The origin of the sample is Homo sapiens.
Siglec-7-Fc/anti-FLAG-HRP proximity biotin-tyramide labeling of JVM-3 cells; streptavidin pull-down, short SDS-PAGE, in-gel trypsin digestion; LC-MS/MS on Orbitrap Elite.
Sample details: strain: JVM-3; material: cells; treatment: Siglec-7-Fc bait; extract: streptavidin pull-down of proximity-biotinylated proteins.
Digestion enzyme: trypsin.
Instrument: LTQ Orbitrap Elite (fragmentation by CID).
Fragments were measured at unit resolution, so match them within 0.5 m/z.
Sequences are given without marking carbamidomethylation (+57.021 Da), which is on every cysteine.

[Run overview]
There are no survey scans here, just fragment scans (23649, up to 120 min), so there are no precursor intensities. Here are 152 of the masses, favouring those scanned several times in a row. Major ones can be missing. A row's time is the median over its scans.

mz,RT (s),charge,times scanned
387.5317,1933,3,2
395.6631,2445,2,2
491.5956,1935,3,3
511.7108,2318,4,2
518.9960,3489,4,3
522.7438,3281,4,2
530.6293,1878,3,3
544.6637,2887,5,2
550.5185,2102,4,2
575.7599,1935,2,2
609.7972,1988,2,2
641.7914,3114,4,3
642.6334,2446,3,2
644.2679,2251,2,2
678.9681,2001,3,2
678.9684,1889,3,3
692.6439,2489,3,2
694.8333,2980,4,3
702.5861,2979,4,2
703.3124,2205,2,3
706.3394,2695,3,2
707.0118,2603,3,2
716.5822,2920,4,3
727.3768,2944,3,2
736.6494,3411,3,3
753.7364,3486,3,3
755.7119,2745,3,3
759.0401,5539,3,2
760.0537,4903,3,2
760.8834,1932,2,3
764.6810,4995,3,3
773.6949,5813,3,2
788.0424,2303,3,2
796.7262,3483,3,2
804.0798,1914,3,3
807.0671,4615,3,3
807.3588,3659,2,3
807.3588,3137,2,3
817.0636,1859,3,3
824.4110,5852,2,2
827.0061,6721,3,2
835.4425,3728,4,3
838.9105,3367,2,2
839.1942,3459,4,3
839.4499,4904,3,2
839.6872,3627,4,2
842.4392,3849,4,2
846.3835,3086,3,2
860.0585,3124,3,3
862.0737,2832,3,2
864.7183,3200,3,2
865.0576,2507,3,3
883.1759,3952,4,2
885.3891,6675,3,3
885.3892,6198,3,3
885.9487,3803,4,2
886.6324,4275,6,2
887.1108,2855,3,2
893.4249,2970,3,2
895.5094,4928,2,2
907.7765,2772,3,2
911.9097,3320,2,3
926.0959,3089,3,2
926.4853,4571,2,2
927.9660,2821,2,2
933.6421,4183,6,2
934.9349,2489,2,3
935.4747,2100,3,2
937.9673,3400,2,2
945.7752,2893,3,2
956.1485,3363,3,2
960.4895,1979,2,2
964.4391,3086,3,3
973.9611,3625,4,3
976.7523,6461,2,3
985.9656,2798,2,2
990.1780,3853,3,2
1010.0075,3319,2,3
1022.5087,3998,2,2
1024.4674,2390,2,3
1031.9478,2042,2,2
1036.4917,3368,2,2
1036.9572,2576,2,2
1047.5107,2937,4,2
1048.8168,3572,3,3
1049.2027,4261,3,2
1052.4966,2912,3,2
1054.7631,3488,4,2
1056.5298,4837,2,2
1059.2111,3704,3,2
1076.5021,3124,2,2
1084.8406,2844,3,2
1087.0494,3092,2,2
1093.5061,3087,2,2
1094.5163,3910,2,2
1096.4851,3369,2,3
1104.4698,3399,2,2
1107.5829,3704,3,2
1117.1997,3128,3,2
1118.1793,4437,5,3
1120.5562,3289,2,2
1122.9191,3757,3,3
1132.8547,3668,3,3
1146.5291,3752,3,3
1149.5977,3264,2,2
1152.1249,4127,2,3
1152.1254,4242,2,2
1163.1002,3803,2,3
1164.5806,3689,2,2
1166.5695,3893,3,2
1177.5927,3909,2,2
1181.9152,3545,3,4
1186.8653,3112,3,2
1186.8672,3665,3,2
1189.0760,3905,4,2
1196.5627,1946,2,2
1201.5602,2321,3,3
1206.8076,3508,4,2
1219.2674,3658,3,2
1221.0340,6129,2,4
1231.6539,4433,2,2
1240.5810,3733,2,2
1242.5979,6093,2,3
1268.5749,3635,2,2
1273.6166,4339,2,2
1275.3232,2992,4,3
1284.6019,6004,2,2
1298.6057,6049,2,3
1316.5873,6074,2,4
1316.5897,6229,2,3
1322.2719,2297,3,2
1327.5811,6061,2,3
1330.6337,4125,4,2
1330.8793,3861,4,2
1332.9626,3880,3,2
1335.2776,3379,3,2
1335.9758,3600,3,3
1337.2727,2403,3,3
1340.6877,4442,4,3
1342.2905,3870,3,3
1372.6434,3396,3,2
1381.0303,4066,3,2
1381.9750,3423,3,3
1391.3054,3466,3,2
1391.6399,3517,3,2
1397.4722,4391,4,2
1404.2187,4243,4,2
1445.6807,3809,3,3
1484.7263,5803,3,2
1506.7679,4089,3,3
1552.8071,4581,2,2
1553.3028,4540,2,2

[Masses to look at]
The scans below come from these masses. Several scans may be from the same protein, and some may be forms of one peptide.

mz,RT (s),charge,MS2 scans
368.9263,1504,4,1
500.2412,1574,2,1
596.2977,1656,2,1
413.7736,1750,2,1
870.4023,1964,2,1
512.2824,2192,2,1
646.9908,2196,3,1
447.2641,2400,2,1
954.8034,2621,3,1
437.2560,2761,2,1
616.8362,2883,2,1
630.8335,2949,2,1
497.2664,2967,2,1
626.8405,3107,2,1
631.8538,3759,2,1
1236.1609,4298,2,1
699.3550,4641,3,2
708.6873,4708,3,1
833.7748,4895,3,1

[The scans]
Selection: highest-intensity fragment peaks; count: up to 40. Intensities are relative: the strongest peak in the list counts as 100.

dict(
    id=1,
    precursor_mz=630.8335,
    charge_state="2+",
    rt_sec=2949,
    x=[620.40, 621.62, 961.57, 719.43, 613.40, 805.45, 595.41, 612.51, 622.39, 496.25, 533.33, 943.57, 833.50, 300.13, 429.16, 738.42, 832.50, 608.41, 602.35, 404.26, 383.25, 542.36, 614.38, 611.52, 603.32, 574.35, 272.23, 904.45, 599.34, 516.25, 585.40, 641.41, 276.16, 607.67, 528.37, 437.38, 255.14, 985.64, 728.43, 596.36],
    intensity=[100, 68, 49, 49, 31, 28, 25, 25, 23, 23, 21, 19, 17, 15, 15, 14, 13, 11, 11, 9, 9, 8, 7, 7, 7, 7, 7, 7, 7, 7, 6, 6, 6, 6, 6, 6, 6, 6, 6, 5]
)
What each peak is: [(272.23, "a2"), (276.16, "y2"), (300.13, "b2"), (404.26, "y3"), (429.16, "b3"), (516.25, "y4-NH3"), (533.33, "y4"), (542.36, "b4"), (574.35, "y9 2+"), (602.35, "y5-H2O"), (613.40, "a5"), (620.40, "y5"), (641.41, "b5"), (719.43, "y6"), (728.43, "b6"), (832.50, "y7"), (943.57, "y8-H2O"), (961.57, "y8"), (985.64, "b8")]
Hits:
- LWT(+27.99)LVSEQTR | 0.90
From: Large ribosomal subunit protein uL15 (RPL27A, P46776)

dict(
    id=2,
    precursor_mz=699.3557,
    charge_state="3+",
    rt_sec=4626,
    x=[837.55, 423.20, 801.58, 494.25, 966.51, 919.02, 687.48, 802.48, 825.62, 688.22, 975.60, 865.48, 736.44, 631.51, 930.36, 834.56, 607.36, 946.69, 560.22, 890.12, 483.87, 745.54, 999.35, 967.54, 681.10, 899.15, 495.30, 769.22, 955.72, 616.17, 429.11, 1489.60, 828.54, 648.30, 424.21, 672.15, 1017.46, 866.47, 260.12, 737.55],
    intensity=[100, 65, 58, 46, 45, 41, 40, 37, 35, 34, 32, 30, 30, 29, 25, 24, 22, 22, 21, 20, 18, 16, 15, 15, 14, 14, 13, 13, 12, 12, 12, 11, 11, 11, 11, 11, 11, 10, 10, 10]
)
What each peak is: [(260.12, "y2"), (423.20, "y3"), (424.21, "y3 M+1"), (429.11, "b4"), (483.87, "y8 2+"), (494.25, "y4"), (495.30, "y4 M+1"), (560.22, "b5"), (607.36, "y5"), (616.17, "b11 2+"), (648.30, "y11 2+"), (681.10, "b12 2+"), (688.22, "b6"), (736.44, "y6"), (737.55, "y6 M+1"), (745.54, "b13 2+"), (769.22, "y13 2+"), (825.62, "y14-H2O 2+"), (828.54, "b15-H2O 2+"), (834.56, "y14 2+"), (837.55, "b15 2+"), (865.48, "y7"), (866.47, "y7 M+1"), (890.12, "y15-H2O 2+"), (899.15, "y15 2+"), (919.02, "b16 2+"), (930.36, "b8"), (946.69, "y16-H2O 2+"), (955.72, "y16 2+"), (966.51, "y8"), (967.54, "y8 M+1"), (975.60, "b17 2+"), (999.35, "b9-H2O"), (1017.46, "b9"), (1489.60, "b13")]
Hits:
- ADLEMQIESLTEELAYLK | 0.99
From: Keratin, type I cytoskeletal 10 (KRT10, P13645) (or a close relative), a common contaminant

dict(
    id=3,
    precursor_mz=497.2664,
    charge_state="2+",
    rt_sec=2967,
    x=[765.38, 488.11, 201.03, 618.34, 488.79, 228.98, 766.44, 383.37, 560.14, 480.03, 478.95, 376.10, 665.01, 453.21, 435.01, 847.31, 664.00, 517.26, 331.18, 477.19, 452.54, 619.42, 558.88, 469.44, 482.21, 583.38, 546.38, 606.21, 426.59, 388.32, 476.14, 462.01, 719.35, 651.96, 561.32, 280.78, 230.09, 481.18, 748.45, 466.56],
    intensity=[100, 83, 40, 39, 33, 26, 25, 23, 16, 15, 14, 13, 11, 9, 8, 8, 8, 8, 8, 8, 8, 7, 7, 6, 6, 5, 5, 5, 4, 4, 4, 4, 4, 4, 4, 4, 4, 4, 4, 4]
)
What each peak is: [(201.03, "a2"), (228.98, "b2"), (376.10, "b3"), (383.37, "y6 2+"), (388.32, "y3"), (477.19, "b4"), (488.11, "precursor-H2O 2+"), (517.26, "y4"), (606.21, "b5"), (618.34, "y5"), (619.42, "y5 M+1"), (719.35, "b6"), (765.38, "y6"), (766.44, "y6 M+1"), (847.31, "b7")]
Hits:
- DLFTELQK | 0.99
From: Integrin alpha-L (ITGAL, P20701)

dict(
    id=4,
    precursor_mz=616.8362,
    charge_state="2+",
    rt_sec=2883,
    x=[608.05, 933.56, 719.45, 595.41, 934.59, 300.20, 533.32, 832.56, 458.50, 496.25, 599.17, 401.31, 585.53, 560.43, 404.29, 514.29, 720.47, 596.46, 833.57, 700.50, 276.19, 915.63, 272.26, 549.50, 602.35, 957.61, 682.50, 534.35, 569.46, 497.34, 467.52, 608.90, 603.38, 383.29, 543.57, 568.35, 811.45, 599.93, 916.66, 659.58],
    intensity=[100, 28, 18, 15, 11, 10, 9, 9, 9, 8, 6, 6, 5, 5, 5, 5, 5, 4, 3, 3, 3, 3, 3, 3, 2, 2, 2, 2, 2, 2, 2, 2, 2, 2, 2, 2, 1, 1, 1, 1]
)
Relative to scan 1, this peptide measures about 27.99 Da lighter. Recurring here: scan 1's b2, y2, y3, y4, y6 and y7. Moved by the same mass: scan 1's b3 to 401.31, b4 to 514.29, b6 to 700.50, b8 to 957.61, y8 to 933.56.
What each peak is: [(272.26, "a2"), (276.19, "y2"), (300.20, "b2"), (383.29, "b3-H2O"), (401.31, "b3"), (404.29, "y3"), (458.50, "y8-H2O 2+"), (496.25, "b4-H2O"), (497.34, "b4-H2O M+1"), (514.29, "b4"), (533.32, "y4"), (534.35, "y4 M+1"), (560.43, "y9 2+"), (585.53, "a5"), (595.41, "b5-H2O"), (596.46, "b5-H2O M+1"), (602.35, "y5-H2O"), (608.05, "precursor-H2O 2+"), (682.50, "b6-H2O"), (700.50, "b6"), (719.45, "y6"), (720.47, "y6 M+1"), (811.45, "b7-H2O"), (832.56, "y7"), (833.57, "y7 M+1"), (915.63, "y8-H2O"), (916.66, "y8-H2O M+1"), (933.56, "y8"), (934.59, "y8 M+1"), (957.61, "b8")]
Hits:
- LWTLVSEQTR | 0.99
From: Large ribosomal subunit protein uL15 (RPL27A, P46776)

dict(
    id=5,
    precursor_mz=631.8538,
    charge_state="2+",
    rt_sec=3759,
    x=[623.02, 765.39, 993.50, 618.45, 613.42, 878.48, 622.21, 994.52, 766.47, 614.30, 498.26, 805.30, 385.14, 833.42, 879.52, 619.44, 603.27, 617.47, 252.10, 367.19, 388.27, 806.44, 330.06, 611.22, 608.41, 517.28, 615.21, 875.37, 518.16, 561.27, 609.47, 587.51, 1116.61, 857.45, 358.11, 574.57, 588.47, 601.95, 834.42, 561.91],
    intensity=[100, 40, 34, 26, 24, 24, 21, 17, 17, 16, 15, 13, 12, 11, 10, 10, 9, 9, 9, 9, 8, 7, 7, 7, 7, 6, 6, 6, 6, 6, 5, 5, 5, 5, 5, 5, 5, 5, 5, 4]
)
Against scan 3, this peptide measures about 269.17 Da heavier. The peaks in common include scan 3's y3, y4, y5 and y6. Shifted by that mass: scan 3's b2 to 498.26 (b4 here), b5 to 875.37 (b7 here), b7 to 1116.61 (b9 here).
What each peak is: [(252.10, "b2-H2O"), (367.19, "b3-H2O"), (385.14, "b3"), (388.27, "y3"), (498.26, "b4"), (517.28, "y4"), (561.27, "y9 2+"), (618.45, "y5"), (619.44, "y5 M+1"), (623.02, "precursor-H2O 2+"), (765.39, "y6"), (766.47, "y6 M+1"), (857.45, "b7-H2O"), (875.37, "b7"), (878.48, "y7"), (879.52, "y7 M+1"), (993.50, "y8"), (994.52, "y8 M+1"), (1116.61, "b9")]
Hits:
- (+27.99)-LKDLFTELQK | 0.85
From: Integrin alpha-L (ITGAL, P20701)

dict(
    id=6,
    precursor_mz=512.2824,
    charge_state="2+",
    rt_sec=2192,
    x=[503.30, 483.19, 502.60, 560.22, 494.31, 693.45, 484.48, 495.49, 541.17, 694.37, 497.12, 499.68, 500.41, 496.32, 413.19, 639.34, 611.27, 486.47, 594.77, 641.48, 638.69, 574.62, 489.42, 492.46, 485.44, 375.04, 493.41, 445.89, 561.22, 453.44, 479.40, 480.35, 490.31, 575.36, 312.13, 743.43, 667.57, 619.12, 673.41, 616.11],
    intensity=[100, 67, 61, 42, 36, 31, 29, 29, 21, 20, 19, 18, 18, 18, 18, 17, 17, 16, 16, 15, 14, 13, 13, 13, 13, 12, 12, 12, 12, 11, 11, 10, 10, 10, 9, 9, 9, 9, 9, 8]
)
What each peak is: [(312.13, "b3"), (413.19, "b4"), (483.19, "y5"), (503.30, "precursor-H2O 2+"), (541.17, "b5"), (611.27, "y6")]
Hits:
- (+27.99)-VLATQPGPGR | 0.30
From: RRP12-like protein (RRP12, Q5JTH9), if the peptide is right

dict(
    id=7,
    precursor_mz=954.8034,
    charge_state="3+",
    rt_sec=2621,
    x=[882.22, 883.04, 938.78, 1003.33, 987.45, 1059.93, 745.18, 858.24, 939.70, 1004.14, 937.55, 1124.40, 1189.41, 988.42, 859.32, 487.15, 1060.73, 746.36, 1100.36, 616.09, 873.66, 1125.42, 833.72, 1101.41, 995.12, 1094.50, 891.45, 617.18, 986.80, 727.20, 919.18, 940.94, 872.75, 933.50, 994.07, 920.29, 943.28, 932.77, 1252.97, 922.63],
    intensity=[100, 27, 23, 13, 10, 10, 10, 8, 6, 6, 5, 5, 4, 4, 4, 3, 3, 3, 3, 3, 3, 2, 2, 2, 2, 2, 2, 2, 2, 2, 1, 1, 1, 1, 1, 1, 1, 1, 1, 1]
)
What each peak is: [(487.15, "b4"), (616.09, "b5"), (745.18, "b6"), (746.36, "b6 M+1"), (858.24, "b7"), (859.32, "b7 M+1"), (882.22, "y17 2+"), (938.78, "y18 2+"), (987.45, "b8"), (988.42, "b8 M+1"), (1003.33, "y19 2+"), (1059.93, "y20 2+"), (1100.36, "b9"), (1101.41, "b9 M+1")]
Hits:
- (+27.99)-EAEEEELEIPPQYQAGGSGIHRPVAK | 0.40
From: RRP12-like protein (RRP12, Q5JTH9), if the peptide is right

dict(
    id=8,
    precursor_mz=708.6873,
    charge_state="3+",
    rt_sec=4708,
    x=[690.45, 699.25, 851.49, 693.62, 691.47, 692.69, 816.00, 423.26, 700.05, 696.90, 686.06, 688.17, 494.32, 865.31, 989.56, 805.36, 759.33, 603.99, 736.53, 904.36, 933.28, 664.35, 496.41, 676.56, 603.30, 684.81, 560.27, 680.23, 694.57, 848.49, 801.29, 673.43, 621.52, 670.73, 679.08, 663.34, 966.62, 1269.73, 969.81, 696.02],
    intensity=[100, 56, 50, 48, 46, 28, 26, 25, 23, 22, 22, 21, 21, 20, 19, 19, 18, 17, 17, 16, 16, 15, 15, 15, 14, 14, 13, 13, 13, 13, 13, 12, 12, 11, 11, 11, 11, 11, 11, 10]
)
Against scan 2, the neutral mass is about 27.99 Da heavier. Recurring here: scan 2's b5, b6, y3, y4, y6, y7 and y8. Moved by the same mass, divided by the ion's charge: scan 2's b13 2+ to 759.33, b15 2+ to 851.49, b16 2+ to 933.28, b17 2+ to 989.56, y16 2+ to 969.81.
What each peak is: [(423.26, "y3"), (494.32, "y4"), (560.27, "b5"), (621.52, "b11-H2O 2+"), (686.06, "b12-H2O 2+"), (688.17, "b6"), (736.53, "y6"), (759.33, "b13 2+"), (801.29, "b7"), (816.00, "b14 2+"), (848.49, "y14 2+ or y7-NH3"), (851.49, "b15 2+"), (865.31, "y7"), (933.28, "b16 2+"), (966.62, "y8"), (969.81, "y16 2+"), (989.56, "b17 2+")]
Hits:
- ADLEMQIES(+27.99)LTEELAYLK | 0.80
- ADLEMQIESLT(+27.99)EELAYLK | 0.05
The site of the modification is ambiguous.
From: Keratin, type I cytoskeletal 10 (KRT10, P13645) (or a close relative), a common contaminant

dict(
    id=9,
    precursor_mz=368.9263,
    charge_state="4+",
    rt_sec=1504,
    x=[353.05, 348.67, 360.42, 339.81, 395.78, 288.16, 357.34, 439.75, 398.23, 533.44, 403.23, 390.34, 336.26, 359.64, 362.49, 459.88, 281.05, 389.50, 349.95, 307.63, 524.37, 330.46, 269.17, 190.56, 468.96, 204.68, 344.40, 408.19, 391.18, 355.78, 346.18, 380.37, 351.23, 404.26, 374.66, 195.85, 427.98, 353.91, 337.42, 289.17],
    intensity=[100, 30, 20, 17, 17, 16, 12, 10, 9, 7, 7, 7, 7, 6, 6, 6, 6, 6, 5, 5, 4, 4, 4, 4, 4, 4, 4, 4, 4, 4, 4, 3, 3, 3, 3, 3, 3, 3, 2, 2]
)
What each peak is: [(288.16, "y2"), (339.81, "y5 2+"), (398.23, "b6 2+"), (403.23, "y3"), (408.19, "b3"), (439.75, "y10 3+")]
Hits:
- (+27.99)-KNHEEEM(+15.99)KDLR | 0.80
From: Keratin, type I cytoskeletal 10 (KRT10, P13645) (or a close relative), a common contaminant, if the peptide is right

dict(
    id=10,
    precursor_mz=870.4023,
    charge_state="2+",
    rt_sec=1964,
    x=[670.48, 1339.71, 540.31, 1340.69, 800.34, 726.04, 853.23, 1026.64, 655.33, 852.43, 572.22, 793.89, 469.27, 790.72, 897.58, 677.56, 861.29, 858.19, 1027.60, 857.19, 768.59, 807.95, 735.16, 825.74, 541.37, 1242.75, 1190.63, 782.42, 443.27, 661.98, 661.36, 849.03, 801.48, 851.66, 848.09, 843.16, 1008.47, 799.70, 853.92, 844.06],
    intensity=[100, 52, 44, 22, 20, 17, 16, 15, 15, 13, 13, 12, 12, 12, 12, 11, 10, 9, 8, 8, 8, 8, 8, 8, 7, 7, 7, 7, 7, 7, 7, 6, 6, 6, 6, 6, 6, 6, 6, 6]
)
What each peak is: [(469.27, "y4"), (540.31, "y5"), (541.37, "y5 M+1"), (655.33, "y6"), (661.36, "y12-H2O 2+"), (670.48, "y12 2+"), (726.04, "y13-H2O 2+"), (735.16, "y13 2+"), (768.59, "y7"), (799.70, "y14 2+"), (843.16, "b7"), (861.29, "precursor-H2O 2+"), (897.58, "y8"), (1008.47, "y9-H2O"), (1026.64, "y9"), (1027.60, "y9 M+1"), (1242.75, "y11"), (1339.71, "y12"), (1340.69, "y12 M+1")]
Hits:
- (+27.99)-NEEPSEEEIDAPKPK | 0.85
From: Nucleolar RNA helicase 2 (DDX21, Q9NR30)

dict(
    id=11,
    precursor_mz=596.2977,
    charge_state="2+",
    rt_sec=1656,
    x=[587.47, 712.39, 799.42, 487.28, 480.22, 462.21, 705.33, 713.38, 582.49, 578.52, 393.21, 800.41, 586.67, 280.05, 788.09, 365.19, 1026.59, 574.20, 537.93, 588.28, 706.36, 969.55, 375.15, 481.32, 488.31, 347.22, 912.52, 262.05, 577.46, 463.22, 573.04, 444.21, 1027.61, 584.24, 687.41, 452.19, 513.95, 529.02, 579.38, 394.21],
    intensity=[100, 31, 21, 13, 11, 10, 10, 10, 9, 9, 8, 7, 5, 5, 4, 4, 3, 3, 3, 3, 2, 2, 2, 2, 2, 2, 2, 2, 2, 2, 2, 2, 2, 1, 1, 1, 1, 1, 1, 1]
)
What each peak is: [(280.05, "b3"), (365.19, "a4"), (375.15, "b4-H2O"), (393.21, "b4"), (394.21, "b4 M+1"), (462.21, "b5-H2O"), (463.22, "b5-H2O M+1"), (480.22, "b5"), (481.32, "b5 M+1"), (487.28, "y4"), (488.31, "y4 M+1"), (587.47, "precursor-H2O 2+"), (705.33, "b7"), (706.36, "b7 M+1"), (712.39, "y6"), (713.38, "y6 M+1"), (799.42, "y7"), (800.41, "y7 M+1"), (969.55, "y9"), (1026.59, "y10"), (1027.61, "y10 M+1")]
Hits:
- (+27.99)-HGGLSPQPSQR | 0.85
From: Integrin alpha-L (ITGAL, P20701)

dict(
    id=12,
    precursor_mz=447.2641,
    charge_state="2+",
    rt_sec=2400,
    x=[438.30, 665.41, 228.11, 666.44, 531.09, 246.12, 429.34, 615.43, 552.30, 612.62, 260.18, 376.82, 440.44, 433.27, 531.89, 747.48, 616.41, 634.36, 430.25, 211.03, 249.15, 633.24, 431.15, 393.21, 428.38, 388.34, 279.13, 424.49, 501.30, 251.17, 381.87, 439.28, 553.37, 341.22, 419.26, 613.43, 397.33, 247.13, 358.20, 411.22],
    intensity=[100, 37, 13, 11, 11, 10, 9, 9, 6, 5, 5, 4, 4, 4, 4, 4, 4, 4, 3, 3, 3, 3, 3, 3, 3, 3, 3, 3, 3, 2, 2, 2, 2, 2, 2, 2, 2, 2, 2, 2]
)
What each peak is: [(260.18, "y2"), (279.13, "b2"), (376.82, "y6 2+"), (388.34, "y3"), (393.21, "b3"), (438.30, "precursor-H2O 2+"), (501.30, "y4"), (615.43, "y5"), (634.36, "b5"), (747.48, "b6")]
Hits:
- (+27.99)-LHNLQIK | 0.80
- FDRSKLK | 0.05
Different peptides fit this precursor.
From: T-lymphocyte activation antigen CD86 (CD86, P42081), if the peptide is right

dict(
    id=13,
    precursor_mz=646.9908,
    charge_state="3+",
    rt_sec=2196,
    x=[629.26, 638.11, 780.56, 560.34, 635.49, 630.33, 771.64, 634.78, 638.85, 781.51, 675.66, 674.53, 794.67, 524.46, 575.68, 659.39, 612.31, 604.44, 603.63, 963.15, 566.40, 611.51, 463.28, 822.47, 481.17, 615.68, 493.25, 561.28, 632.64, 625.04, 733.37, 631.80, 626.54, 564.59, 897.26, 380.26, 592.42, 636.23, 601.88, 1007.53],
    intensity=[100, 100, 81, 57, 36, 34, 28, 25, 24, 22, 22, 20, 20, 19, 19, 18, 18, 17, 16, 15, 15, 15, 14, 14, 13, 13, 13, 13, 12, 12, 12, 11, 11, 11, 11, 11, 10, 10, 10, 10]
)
What each peak is: [(380.26, "b3"), (592.42, "b5"), (611.51, "b11 2+"), (674.53, "y11 2+"), (675.66, "b12 2+"), (780.56, "y13 2+")]
Hits:
- (+27.99)-TLHPDLGTDKDKEQWK | 0.30
- T(+27.99)LHPDLGTDKDKEQWK | 0.05
The site of the modification is ambiguous.
From: L-lactate dehydrogenase A chain (LDHA, P00338), if the peptide is right

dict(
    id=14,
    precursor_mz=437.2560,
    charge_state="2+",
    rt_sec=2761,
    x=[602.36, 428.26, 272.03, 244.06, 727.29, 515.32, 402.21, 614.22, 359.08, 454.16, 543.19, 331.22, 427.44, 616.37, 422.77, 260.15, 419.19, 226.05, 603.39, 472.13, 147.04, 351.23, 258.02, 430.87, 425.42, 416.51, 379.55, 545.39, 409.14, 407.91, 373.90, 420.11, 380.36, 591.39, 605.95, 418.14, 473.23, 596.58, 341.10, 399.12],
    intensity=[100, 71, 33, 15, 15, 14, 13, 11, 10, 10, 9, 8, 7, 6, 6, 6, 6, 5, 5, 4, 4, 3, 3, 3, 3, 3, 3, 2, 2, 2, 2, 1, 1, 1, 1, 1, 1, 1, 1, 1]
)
What each peak is: [(147.04, "y1"), (226.05, "y2-H2O"), (244.06, "y2"), (258.02, "b2"), (331.22, "a3"), (359.08, "b3"), (402.21, "y4"), (428.26, "precursor-H2O 2+"), (454.16, "b4-H2O"), (472.13, "b4"), (473.23, "b4 M+1"), (515.32, "y5"), (616.37, "y6"), (727.29, "b7")]
Hits:
- EKTLTGPK | 0.99
From: Centrosomal protein of 120 kDa (CEP120, Q8N960)

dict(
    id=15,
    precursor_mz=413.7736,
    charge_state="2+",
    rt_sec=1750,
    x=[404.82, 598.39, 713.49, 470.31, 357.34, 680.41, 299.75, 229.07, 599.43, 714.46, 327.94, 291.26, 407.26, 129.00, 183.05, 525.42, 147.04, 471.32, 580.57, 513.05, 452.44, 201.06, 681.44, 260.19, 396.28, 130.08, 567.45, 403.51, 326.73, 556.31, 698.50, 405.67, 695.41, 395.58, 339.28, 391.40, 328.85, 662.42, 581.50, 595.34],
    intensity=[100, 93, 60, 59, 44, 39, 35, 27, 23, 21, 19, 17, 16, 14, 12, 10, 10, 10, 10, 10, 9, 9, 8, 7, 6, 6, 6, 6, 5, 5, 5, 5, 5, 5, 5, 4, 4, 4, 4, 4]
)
What each peak is: [(129.00, "y1-H2O"), (147.04, "y1"), (201.06, "a2"), (229.07, "b2"), (260.19, "y2"), (299.75, "y5 2+"), (339.28, "b3-H2O"), (357.34, "y6 2+ or b3"), (404.82, "precursor-H2O 2+"), (470.31, "y4"), (471.32, "y4 M+1"), (567.45, "b5"), (598.39, "y5"), (599.43, "y5 M+1"), (662.42, "b6-H2O"), (680.41, "b6"), (681.44, "b6 M+1"), (695.41, "y6-H2O"), (713.49, "y6"), (714.46, "y6 M+1")]
Hits:
- IDKPILK | 0.80
From: Large ribosomal subunit protein uL2 (RPL8, P62917) (or a close relative), if the peptide is right

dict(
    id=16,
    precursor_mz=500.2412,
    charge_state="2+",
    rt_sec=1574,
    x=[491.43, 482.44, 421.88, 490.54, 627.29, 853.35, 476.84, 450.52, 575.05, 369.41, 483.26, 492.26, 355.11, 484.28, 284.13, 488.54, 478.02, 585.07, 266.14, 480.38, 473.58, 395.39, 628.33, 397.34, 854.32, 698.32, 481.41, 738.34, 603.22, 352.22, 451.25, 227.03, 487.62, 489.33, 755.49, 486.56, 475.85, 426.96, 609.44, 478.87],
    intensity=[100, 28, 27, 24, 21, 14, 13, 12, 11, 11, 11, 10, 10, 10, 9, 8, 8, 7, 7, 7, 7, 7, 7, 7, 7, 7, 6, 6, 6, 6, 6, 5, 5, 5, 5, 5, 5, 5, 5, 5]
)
What each peak is: [(227.03, "b2-H2O"), (266.14, "y2-H2O"), (284.13, "y2"), (355.11, "b3-H2O"), (369.41, "y6-H2O 2+"), (397.34, "y3"), (421.88, "y7 2+"), (480.38, "y4-H2O"), (491.43, "precursor-H2O 2+"), (585.07, "b5-H2O"), (603.22, "b5"), (609.44, "y5-H2O"), (627.29, "y5"), (628.33, "y5 M+1"), (698.32, "b6-H2O"), (738.34, "y6-NH3"), (755.49, "y6"), (853.35, "b7"), (854.32, "b7 M+1")]
Hits:
- (+27.99)-ESQETLHK | 0.85
From: Integrin alpha-L (ITGAL, P20701)

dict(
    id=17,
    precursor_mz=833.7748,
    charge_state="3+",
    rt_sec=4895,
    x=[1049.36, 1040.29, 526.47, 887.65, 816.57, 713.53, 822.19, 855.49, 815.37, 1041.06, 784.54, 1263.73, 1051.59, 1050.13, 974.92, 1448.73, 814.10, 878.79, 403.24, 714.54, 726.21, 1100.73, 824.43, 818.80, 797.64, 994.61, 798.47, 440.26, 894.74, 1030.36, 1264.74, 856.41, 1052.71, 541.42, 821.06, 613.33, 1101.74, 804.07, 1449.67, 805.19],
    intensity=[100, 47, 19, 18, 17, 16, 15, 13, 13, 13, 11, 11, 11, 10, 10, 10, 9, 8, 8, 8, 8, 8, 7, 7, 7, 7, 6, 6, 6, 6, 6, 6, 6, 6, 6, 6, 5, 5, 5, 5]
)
What each peak is: [(403.24, "b3"), (440.26, "y4"), (526.47, "y11 2+"), (541.42, "y5"), (613.33, "b5"), (713.53, "y7"), (714.54, "y7 M+1"), (784.54, "y8"), (814.10, "y16 2+ or b14-H2O 2+"), (855.49, "y9"), (856.41, "y9 M+1"), (887.65, "y17 2+"), (1040.29, "y20-H2O 2+"), (1049.36, "y20 2+"), (1051.59, "y11"), (1052.71, "y11 M+1"), (1100.73, "b9"), (1101.74, "b9 M+1"), (1263.73, "b10"), (1264.74, "b10 M+1"), (1448.73, "b12"), (1449.67, "b12 M+1")]
Hits:
- (+27.99)-NFLPILFNLYGQPVAAGDTPAPR | 0.85
From: RRP12-like protein (RRP12, Q5JTH9)

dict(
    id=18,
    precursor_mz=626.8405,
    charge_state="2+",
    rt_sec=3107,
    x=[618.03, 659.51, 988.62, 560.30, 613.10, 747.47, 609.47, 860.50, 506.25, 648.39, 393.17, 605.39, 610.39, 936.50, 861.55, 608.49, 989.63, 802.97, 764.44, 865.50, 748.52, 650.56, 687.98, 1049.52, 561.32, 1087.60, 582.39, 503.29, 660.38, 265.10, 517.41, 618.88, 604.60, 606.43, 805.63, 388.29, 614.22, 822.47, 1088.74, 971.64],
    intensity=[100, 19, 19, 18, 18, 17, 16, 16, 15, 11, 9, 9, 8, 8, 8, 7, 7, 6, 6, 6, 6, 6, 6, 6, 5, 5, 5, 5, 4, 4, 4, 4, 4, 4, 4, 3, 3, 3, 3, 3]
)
What each peak is: [(265.10, "b2"), (388.29, "y4"), (393.17, "b3"), (506.25, "b4"), (517.41, "y5"), (605.39, "b5"), (606.43, "b5 M+1"), (618.03, "precursor-H2O 2+"), (648.39, "y6"), (747.47, "y7"), (748.52, "y7 M+1"), (860.50, "y8"), (861.55, "y8 M+1"), (865.50, "b7"), (936.50, "b8"), (971.64, "y9-NH3"), (988.62, "y9"), (989.63, "y9 M+1"), (1049.52, "b9"), (1087.60, "y10")]
Hits:
- (+27.99)-HVQLVMEAIGK | 0.85
From: RRP12-like protein (RRP12, Q5JTH9)

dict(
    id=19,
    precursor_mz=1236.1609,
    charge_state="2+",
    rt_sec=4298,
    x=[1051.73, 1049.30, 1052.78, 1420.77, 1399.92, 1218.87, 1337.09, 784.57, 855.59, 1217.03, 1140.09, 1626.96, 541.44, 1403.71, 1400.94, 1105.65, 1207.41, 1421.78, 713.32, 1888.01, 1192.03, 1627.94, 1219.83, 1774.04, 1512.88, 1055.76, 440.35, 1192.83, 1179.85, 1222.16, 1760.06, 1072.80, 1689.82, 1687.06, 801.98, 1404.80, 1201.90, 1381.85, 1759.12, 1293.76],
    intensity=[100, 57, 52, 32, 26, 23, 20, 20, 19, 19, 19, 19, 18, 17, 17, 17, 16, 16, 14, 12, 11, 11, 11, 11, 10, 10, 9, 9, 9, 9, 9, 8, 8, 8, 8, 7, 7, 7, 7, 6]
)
Against scan 17, the neutral mass is about 28.00 Da lighter. Recurring here: scan 17's y4, y5, y7, y8, y9, y11 and y20 2+. Moved by the same mass: that scan's b9 to 1072.80, b12 to 1420.77.
What each peak is: [(440.35, "y4"), (541.44, "y5"), (713.32, "y7"), (784.57, "y8"), (855.59, "y9"), (1049.30, "y20 2+"), (1051.73, "y11"), (1052.78, "y11 M+1"), (1055.76, "b9-NH3"), (1072.80, "b9"), (1105.65, "y21 2+"), (1218.87, "b10-NH3"), (1219.83, "b10-NH3 M+1"), (1381.85, "y14-H2O"), (1399.92, "y14"), (1400.94, "y14 M+1"), (1420.77, "b12"), (1421.78, "b12 M+1"), (1512.88, "y15"), (1626.96, "y16"), (1627.94, "y16 M+1"), (1759.12, "b16"), (1760.06, "b16 M+1"), (1774.04, "y17")]
Hits:
- NFLPILFNLYGQPVAAGDTPAPR | 0.99
From: RRP12-like protein (RRP12, Q5JTH9)

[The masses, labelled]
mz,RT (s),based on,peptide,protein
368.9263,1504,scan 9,(+27.99)-KNHEEEM(+15.99)KDLR (uncertain),"KRT10 (or a close relative), a contaminant, if the peptide is right"
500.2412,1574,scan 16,(+27.99)-ESQETLHK,ITGAL
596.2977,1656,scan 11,(+27.99)-HGGLSPQPSQR,ITGAL
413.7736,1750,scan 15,IDKPILK (uncertain),"RPL8 (or a close relative), if the peptide is right"
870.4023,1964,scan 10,(+27.99)-NEEPSEEEIDAPKPK,DDX21
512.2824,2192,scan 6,(+27.99)-VLATQPGPGR (only a guess),"RRP12, if the peptide is right"
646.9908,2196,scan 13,(+27.99)-TLHPDLGTDKDKEQWK (only a guess),"LDHA, if the peptide is right"
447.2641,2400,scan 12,(+27.99)-LHNLQIK (uncertain),"CD86, if the peptide is right"
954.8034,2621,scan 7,(+27.99)-EAEEEELEIPPQYQAGGSGIHRPVAK (only a guess),"RRP12, if the peptide is right"
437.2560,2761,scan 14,EKTLTGPK,CEP120
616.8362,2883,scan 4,LWTLVSEQTR,RPL27A
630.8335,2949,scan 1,LWT(+27.99)LVSEQTR,RPL27A
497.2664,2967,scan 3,DLFTELQK,ITGAL
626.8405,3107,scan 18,(+27.99)-HVQLVMEAIGK,RRP12
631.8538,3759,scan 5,(+27.99)-LKDLFTELQK,ITGAL
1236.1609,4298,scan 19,NFLPILFNLYGQPVAAGDTPAPR,RRP12
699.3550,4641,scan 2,ADLEMQIESLTEELAYLK,"KRT10 (or a close relative), a contaminant"
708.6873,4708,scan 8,ADLEMQIES(+27.99)LTEELAYLK (site uncertain),"KRT10 (or a close relative), a contaminant"
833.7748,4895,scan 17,(+27.99)-NFLPILFNLYGQPVAAGDTPAPR,RRP12

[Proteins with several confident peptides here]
- Scans 3, 5, 11 and 16: 4 peptides of Integrin alpha-L (ITGAL, P20701). These scans cover residues 294-301, 320-329 and 558-568 of its 1170 residues.
- Scans 17, 18 and 19: 2 peptides of RRP12-like protein (RRP12, Q5JTH9). These scans cover residues 688-710 and 981-991 of its 1297 residues. Scans 6 and 7 may belong here too.